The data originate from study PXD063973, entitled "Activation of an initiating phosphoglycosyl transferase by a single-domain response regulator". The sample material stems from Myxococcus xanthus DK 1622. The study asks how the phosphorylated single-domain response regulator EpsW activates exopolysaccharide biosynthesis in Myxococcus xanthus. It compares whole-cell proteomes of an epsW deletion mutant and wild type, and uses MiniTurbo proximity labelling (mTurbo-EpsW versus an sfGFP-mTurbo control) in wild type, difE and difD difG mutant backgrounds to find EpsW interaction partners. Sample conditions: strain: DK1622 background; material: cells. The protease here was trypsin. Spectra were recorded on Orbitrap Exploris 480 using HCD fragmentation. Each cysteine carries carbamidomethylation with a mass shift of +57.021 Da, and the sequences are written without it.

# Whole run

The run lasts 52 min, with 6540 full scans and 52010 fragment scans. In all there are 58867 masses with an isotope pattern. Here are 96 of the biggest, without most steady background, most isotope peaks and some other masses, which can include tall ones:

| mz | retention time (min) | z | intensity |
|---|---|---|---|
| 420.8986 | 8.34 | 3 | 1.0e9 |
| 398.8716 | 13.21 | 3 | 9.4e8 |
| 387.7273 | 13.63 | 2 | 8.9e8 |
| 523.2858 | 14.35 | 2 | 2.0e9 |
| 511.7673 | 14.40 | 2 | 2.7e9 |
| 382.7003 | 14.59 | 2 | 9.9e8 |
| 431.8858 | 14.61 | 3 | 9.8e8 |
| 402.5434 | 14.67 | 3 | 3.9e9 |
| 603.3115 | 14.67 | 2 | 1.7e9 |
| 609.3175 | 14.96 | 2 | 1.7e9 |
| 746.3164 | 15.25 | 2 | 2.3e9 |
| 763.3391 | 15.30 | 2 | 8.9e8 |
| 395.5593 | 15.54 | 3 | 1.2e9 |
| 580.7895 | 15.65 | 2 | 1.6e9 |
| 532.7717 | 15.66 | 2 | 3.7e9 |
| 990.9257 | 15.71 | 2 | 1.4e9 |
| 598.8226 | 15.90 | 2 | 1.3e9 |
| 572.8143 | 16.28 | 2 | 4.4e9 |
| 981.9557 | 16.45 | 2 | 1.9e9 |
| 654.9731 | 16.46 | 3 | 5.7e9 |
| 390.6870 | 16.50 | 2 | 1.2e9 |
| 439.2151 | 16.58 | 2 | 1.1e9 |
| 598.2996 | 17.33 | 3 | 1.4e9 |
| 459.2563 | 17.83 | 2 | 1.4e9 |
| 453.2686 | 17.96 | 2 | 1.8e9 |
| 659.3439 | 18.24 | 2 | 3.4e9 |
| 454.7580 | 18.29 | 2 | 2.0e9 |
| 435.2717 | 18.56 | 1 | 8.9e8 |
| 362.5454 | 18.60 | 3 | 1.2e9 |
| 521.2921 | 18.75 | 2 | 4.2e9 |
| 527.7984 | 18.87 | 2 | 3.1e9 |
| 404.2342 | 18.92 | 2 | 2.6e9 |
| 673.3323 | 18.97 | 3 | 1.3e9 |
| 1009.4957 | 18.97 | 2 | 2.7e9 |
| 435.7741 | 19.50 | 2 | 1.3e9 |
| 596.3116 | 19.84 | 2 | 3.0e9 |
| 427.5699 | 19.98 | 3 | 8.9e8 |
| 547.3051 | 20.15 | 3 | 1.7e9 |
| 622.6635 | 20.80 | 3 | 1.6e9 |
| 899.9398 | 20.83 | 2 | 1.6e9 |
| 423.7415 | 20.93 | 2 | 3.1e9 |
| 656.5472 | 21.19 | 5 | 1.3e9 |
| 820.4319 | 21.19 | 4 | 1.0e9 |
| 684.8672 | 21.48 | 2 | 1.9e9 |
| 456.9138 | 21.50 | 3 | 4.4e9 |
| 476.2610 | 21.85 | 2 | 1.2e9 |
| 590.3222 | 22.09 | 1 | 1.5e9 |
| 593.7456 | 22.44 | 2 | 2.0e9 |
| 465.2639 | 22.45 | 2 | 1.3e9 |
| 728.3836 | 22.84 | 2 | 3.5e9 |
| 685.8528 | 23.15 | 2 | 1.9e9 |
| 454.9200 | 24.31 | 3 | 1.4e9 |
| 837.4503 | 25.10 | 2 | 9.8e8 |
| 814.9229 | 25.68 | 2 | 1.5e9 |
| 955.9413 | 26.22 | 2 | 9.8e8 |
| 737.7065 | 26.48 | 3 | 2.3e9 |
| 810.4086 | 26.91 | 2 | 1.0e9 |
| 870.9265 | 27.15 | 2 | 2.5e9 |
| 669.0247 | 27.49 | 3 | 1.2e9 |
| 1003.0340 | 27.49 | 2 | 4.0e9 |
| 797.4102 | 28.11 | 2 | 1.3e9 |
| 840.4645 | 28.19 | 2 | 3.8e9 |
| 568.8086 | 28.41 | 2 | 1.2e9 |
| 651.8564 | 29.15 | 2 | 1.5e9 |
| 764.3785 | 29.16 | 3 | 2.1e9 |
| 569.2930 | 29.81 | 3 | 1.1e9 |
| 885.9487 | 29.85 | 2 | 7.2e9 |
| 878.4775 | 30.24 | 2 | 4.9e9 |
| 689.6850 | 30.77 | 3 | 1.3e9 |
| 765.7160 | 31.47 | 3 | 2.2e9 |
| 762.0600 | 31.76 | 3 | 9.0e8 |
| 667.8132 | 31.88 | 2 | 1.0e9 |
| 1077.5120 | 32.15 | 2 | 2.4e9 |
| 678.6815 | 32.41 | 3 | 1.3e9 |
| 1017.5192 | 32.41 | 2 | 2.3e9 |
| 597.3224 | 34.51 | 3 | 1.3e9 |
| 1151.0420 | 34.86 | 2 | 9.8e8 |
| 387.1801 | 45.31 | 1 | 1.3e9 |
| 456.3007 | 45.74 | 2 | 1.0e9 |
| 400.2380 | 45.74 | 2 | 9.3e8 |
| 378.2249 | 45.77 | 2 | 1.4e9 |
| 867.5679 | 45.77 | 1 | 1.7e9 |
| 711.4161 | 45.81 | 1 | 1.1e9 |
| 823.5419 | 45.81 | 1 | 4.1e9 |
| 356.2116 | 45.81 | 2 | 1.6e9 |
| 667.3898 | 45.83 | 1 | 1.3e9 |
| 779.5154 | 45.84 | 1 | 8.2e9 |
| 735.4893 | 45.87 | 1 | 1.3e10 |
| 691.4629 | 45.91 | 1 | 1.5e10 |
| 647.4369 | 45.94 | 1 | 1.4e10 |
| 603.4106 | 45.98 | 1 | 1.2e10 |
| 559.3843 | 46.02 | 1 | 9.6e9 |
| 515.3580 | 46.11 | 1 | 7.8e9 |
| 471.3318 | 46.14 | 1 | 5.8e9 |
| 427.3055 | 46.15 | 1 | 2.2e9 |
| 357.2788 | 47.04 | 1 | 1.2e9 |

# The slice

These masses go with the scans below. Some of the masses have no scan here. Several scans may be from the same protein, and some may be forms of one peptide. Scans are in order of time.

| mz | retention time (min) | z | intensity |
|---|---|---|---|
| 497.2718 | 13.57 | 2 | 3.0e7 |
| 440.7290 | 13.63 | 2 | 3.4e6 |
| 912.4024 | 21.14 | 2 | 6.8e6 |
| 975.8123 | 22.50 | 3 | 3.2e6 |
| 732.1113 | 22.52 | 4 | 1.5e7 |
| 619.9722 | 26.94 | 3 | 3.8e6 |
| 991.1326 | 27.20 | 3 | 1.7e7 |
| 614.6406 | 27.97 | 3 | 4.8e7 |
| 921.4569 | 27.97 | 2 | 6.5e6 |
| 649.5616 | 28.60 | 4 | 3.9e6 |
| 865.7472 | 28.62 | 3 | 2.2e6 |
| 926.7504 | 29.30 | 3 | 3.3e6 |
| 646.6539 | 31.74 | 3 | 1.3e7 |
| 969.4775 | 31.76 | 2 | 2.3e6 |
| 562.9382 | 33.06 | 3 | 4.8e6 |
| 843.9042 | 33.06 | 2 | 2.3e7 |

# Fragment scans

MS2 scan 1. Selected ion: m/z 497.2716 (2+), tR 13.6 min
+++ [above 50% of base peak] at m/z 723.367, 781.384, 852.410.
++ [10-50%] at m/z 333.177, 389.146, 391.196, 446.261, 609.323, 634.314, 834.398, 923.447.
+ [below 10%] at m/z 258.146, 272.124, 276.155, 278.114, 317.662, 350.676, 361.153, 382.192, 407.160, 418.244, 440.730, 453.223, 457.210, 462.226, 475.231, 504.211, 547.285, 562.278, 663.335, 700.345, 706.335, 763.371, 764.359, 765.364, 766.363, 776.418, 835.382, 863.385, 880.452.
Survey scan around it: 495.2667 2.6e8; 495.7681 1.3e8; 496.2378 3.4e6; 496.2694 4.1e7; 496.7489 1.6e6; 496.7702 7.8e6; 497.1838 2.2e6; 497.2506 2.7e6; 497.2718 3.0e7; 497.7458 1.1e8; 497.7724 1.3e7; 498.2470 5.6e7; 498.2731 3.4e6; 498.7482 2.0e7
Best hit: LVFSEKDR 99%
Fragment ions:
y5++ 317.662
y6-H2O++ 382.192
y6++ 391.196
y3+ 418.244
y7++ 440.730
y4+ 547.285
y5+ 634.314
y6-H2O+ 763.371
y6-NH3+ 764.359
y6+ 781.384
y7+ 880.452

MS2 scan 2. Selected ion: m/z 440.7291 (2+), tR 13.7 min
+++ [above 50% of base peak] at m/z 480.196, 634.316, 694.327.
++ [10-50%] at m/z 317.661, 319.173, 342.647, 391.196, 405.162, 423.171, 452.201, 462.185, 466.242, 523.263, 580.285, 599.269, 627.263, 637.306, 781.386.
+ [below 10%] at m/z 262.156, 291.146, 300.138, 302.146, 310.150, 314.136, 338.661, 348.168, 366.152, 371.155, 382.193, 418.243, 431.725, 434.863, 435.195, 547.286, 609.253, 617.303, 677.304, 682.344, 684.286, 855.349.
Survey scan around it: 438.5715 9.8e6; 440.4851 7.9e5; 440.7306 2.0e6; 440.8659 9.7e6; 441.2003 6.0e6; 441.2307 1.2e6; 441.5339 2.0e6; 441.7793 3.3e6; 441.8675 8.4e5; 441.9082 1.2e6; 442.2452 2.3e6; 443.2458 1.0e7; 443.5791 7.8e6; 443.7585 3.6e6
Compared with scan 1, the neutral mass is about 113.08 Da lighter. Shared peaks include scan 1's y3+, y4+, y5+, y5++, y6+ and y6++.
Best hit: VFSEKDR 95%
Fragment ions:
y5++ 317.661
y6-H2O++ 382.193
y6++ 391.196
y3+ 418.243
precursor-H2O++ 431.725
y4+ 547.286
y5+ 634.316
y6+ 781.386

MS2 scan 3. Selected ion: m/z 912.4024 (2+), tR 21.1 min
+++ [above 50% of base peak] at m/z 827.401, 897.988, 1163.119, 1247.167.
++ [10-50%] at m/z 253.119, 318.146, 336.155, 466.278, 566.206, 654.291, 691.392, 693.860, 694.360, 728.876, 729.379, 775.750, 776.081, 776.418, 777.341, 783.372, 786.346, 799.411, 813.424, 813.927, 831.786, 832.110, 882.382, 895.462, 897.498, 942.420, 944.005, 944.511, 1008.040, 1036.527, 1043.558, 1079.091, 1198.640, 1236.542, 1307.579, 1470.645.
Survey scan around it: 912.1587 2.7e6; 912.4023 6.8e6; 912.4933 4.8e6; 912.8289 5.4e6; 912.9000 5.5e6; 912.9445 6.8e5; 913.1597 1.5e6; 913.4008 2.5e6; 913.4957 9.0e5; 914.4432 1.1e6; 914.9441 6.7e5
Best hit: GTEDYSKTPEGAAYTFS 90%
Fragment ions:
y2+ 253.119
y3-H2O+ 336.155
b5+ 566.206
b13++ 654.291
b15-H2O++ 777.341
b15++ 786.346
b8+ 882.382
y9+ 942.420
b12+ 1236.542
b13+ 1307.579
b14+ 1470.645

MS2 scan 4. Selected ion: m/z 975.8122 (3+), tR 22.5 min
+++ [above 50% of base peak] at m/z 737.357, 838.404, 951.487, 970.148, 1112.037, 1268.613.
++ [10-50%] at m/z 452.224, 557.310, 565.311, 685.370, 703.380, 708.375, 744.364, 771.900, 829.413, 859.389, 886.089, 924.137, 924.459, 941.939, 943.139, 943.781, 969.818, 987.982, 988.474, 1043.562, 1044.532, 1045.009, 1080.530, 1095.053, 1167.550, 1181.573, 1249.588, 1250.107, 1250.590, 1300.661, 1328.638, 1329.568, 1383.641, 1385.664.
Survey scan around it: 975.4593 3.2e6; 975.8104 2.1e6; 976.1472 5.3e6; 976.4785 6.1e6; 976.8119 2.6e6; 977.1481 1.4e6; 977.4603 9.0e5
Best hit: VGIGTFQPKDEKNQDSTELTGDINYR 99%
Fragment ions:
y3+ 452.224
b6-H2O+ 557.310
y4+ 565.311
b7-H2O+ 685.370
b7+ 703.380
y6+ 737.357
b14++ 771.900
b15++ 829.413
y7+ 838.404
y23+++ 886.089
y16++ 941.939
y8+ 951.487
precursor-H2O+++ 969.818
precursor-NH3+++ 970.148
b18++ 987.982
b10+ 1043.562
b19++ 1044.532
y9+ 1080.530
b20++ 1095.053
y19++ 1112.037
y20-NH3++ 1167.550
y10+ 1181.573
y21++ 1249.588
y11-H2O+ 1250.590
y11+ 1268.613
y23++ 1328.638
y12+ 1383.641

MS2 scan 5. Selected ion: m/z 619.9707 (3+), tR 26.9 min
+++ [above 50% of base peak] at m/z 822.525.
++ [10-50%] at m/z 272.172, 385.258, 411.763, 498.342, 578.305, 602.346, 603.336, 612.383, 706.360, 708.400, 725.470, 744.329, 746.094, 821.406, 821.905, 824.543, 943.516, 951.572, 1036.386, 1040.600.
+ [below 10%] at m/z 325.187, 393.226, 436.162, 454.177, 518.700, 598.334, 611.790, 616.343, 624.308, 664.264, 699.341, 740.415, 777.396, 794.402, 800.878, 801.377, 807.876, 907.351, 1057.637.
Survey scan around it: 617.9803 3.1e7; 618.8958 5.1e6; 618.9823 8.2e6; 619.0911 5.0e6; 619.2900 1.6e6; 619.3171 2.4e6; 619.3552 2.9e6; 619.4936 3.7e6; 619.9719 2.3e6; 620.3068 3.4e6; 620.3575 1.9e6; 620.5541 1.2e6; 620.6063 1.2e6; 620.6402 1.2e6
Best hit: M(+15.99)KCPMNEEPLNLIPR 75% / MKCPM(+15.99)NEEPLNLIPR 25%
Same sequence; the site is what is uncertain.
Fragment ions, taking the likeliest candidate:
y2+ 272.172
internal-PLN 325.187
y3+ 385.258
y7++ 411.763
b3+ 436.162
b7++ 454.177
y4+ 498.342
b8++ 518.700
y5+ 612.383
b5+ 664.264
y6+ 725.470
y7+ 822.525
b7+ 907.351
y8+ 951.572
b8+ 1036.386

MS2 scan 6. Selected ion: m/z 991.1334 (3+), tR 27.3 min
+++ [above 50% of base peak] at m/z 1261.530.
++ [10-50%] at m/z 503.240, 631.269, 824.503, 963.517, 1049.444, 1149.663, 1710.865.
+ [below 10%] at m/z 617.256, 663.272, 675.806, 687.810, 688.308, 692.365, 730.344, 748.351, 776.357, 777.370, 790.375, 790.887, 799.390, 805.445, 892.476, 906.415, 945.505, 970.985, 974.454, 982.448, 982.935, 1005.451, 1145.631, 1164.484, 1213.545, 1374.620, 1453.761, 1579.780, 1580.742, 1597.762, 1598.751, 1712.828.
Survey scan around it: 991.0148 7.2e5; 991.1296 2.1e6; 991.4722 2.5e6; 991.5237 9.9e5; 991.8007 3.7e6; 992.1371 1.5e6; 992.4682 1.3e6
Best hit: SKIYAELSAPESGYTIPDGSELCPACR 90%
Fragment ions:
y4+ 503.240
y11++ 631.269
y5+ 663.272
y12++ 687.810
y12++ isotope 688.308
b6+ 692.365
y6+ 776.357
b15-H2O++ 790.375
b15-NH3++ 790.887
b15++ 799.390
b7+ 805.445
b8+ 892.476
b9-H2O+ 945.505
b9+ 963.517
y9+ 1049.444
y10+ 1164.484
y11+ 1261.530
y12+ 1374.620
b15-H2O+ 1579.780
b15-NH3+ 1580.742
b15+ 1597.762
b16+ 1710.865

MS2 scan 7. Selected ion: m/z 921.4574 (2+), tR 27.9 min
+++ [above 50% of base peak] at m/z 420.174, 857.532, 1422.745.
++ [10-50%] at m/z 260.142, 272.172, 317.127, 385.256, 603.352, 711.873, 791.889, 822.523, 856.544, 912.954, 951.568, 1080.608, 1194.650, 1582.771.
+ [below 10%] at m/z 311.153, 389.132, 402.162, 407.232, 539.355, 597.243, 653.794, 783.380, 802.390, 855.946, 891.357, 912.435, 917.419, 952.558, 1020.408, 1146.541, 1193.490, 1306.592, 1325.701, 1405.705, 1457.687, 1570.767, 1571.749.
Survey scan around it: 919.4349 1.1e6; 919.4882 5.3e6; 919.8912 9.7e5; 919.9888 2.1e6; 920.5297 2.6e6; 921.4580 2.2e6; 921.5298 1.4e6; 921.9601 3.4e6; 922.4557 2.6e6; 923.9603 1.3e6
Best hit: MKCPMNEEPLNLIPR 99%
Fragment ions:
b2+ 260.142
y2+ 272.172
y3+ 385.256
internal-CPM 389.132
b3-H2O+ 402.162
b3+ 420.174
y12++ 711.873
y13-NH3++ 783.380
y13++ 791.889
y7+ 822.523
y14++ 855.946
b7+ 891.357
precursor-NH3++ 912.954
y8+ 951.568
b8+ 1020.408
y9+ 1080.608
y10+ 1194.650
y11+ 1325.701
y12-NH3+ 1405.705
y12+ 1422.745
b12+ 1457.687
b13+ 1570.767
y13+ 1582.771

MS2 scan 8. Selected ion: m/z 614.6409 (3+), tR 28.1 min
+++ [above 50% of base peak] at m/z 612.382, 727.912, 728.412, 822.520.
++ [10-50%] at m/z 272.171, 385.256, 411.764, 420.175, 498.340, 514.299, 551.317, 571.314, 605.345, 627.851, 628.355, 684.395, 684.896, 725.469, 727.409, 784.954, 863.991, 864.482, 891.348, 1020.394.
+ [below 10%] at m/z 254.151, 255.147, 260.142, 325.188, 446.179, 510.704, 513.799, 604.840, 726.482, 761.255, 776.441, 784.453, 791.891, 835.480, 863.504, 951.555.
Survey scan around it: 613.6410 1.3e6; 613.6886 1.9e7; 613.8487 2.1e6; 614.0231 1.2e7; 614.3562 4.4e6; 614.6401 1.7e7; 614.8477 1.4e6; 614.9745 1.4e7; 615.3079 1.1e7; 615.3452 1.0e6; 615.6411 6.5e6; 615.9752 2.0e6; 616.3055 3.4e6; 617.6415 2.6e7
The same neutral mass as scan 7, at another charge and at about the same time. Recurring here: scan 7's b3+, b7+, b8+, y2+, y3+, y7+, y8+ and y13++.
Best hit: MKCPMNEEPLNLIPR 99%
Fragment ions:
y2-NH3+ 255.147
b2+ 260.142
y2+ 272.171
internal-PLN 325.188
y3+ 385.256
y7++ 411.764
b3+ 420.175
b7++ 446.179
y4+ 498.340
b8++ 510.704
y5+ 612.382
y6+ 725.469
y13++ 791.891
y7+ 822.520
b7+ 891.348
y8+ 951.555
b8+ 1020.394

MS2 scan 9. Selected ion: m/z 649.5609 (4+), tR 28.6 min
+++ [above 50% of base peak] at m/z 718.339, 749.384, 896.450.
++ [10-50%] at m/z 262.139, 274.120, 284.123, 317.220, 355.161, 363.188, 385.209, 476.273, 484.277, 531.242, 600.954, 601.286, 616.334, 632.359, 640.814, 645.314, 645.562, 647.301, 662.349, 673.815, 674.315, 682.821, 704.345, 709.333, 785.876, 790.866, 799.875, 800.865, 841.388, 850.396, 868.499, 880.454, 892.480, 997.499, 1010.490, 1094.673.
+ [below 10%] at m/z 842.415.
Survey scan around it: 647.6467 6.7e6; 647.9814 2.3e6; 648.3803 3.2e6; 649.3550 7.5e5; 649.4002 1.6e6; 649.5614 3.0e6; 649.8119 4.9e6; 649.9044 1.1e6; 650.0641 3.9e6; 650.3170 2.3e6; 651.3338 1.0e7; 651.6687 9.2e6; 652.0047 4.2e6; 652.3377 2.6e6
Best hit: KGTEDYSKTPEGAAYTFSWLTDK 99%
Fragment ions:
y2+ 262.139
internal-SW 274.120
internal-PEG 284.123
internal-PEGA 355.161
y3+ 363.188
y4+ 476.273
b5+ 531.242
b12++ 647.301
y5+ 662.349
b13-H2O++ 673.815
b13-H2O++ isotope 674.315
b13++ 682.821
b14-H2O++ 709.333
b14++ 718.339
y6+ 749.384
b15-H2O++ 790.866
b15++ 799.875
b16-H2O++ 841.388
b16++ 850.396
y7+ 896.450
y8+ 997.499

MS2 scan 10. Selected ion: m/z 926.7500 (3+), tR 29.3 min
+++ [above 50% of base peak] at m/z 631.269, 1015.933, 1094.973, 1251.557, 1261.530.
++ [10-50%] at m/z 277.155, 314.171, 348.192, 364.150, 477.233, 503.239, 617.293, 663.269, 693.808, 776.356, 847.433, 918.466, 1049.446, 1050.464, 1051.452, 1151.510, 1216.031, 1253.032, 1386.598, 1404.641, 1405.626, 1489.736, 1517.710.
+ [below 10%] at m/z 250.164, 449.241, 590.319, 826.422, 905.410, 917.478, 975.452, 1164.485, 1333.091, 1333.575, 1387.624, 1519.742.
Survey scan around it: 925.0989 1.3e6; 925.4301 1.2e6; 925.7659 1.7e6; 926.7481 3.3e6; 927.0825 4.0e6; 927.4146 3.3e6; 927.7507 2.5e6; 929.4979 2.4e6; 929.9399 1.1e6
Against scan 6, the neutral mass is about 193.15 Da lighter. Shared peaks include scan 6's y4+, y5+, y6+, y9+, y10+, y11+ and y11++. Shifted by that mass: that scan's b15+ to 1404.641 (b13+ here), b16+ to 1517.710 (b14+ here).
Best hit: IYAELSAPESGYTIPDGSELCPACR, carrying a sodium ion in place of a proton (+21.982 Da) at an undetermined site 90%
Fragment ions:
b2+ 277.155
internal-AEL 314.171
b3+ 348.192
internal-YAE 364.150
a4+ 449.241
b4+ 477.233
y4+ 503.239
b5+ 590.319
y11++ 631.269
y5+ 663.269
y6+ 776.356
y18++ 1015.933
y9+ 1049.446
y19++ 1051.452
y20++ 1094.973
y21++ 1151.510
y10+ 1164.485
y22++ 1216.031
y23++ 1251.557
y11+ 1261.530
y24++ 1333.091
b13+ 1404.641
b14+ 1517.710

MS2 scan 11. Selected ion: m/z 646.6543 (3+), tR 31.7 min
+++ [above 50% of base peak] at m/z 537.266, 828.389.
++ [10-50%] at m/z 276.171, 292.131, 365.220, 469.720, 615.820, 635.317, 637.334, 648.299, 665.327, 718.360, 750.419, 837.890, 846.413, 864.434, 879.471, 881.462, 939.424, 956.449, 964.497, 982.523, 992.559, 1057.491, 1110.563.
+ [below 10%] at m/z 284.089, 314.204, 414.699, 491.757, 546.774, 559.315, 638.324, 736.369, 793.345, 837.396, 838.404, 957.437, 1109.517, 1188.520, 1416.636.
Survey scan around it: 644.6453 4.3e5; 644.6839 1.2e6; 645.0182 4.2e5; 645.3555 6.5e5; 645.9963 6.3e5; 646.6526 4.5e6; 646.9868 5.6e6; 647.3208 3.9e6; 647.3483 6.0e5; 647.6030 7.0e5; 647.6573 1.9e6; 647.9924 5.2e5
Best hit: FVFKDLMTQYQGDFAK 99%
Fragment ions:
internal-FK 276.171
internal-QY 292.131
y3+ 365.220
y7++ 414.699
y8-H2O++ 469.720
b8++ 491.757
y5+ 537.266
b9-H2O++ 546.774
b5+ 637.334
y6-NH3+ 648.299
y6+ 665.327
b6+ 750.419
y7+ 828.389
y14-H2O++ 837.396
y14-NH3++ 837.890
y14++ 846.413
b7-NH3+ 864.434
b7+ 881.462
y8-NH3+ 939.424
y8+ 956.449
b8-H2O+ 964.497
y9+ 1057.491
b9+ 1110.563
y10+ 1188.520
y12+ 1416.636

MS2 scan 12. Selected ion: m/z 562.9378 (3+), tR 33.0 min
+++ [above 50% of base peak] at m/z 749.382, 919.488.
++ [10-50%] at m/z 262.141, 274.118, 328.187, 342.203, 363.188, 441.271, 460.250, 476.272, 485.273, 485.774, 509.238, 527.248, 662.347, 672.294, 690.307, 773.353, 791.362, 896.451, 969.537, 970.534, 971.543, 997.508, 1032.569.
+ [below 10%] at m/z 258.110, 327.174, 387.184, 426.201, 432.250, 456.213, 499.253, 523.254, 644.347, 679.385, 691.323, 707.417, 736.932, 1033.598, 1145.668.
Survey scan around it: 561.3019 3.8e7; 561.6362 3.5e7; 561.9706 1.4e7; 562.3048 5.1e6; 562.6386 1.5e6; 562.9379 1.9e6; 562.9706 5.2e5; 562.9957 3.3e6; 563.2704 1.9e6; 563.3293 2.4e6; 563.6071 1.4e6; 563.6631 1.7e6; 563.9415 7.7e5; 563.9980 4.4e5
Against scan 9, this peptide measures about 908.42 Da lighter. Shared peaks include scan 9's y2+, y3+, y4+, y5+, y6+, y7+ and y8+.
Best hit: TPEGAAYTFSWLTDK 99%
Fragment ions:
internal-EGA 258.110
y2+ 262.141
internal-SW 274.118
y3+ 363.188
internal-PEGAA 426.201
b5+ 456.213
y4+ 476.272
y8++ 499.253
b6-H2O+ 509.238
b6+ 527.248
y5-H2O+ 644.347
y5+ 662.347
b7-H2O+ 672.294
b7+ 690.307
y6+ 749.382
b8-H2O+ 773.353
b8+ 791.362
y7+ 896.451
y8+ 997.508

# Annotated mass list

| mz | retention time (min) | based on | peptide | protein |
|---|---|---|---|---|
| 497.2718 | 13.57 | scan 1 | LVFSEKDR | prkA |
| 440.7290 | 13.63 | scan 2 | VFSEKDR | prkA |
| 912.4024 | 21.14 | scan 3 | GTEDYSKTPEGAAYTFS | prkA |
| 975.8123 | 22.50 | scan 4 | VGIGTFQPKDEKNQDSTELTGDINYR | prkA |
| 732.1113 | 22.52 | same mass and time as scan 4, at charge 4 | VGIGTFQPKDEKNQDSTELTGDINYR | prkA |
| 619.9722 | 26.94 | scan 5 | M(+15.99)KCPMNEEPLNLIPR (site uncertain) | prkA |
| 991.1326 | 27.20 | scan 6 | SKIYAELSAPESGYTIPDGSELCPACR | prkA |
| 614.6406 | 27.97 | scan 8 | MKCPMNEEPLNLIPR | prkA |
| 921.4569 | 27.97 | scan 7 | MKCPMNEEPLNLIPR | prkA |
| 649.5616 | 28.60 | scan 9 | KGTEDYSKTPEGAAYTFSWLTDK | prkA |
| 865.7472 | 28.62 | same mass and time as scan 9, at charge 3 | KGTEDYSKTPEGAAYTFSWLTDK | prkA |
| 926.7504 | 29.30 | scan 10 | IYAELSAPESGYTIPDGSELCPACR, carrying a sodium ion in place of a proton (+21.982 Da) at an undetermined site | prkA |
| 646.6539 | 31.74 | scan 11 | FVFKDLMTQYQGDFAK | prkA |
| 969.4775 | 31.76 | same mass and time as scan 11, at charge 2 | FVFKDLMTQYQGDFAK | prkA |
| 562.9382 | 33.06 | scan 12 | TPEGAAYTFSWLTDK | prkA |
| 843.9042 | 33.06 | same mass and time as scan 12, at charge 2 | TPEGAAYTFSWLTDK | prkA |

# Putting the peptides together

- Scans 1, 2, 3, 4, 5, 6, 7, 8, 9, 10, 11 and 12: 10 peptides of PrkA protein (prkA, Q1D060). These scans cover residues 135-157, 169-183, 187-229 and 239-272 of its 687 residues.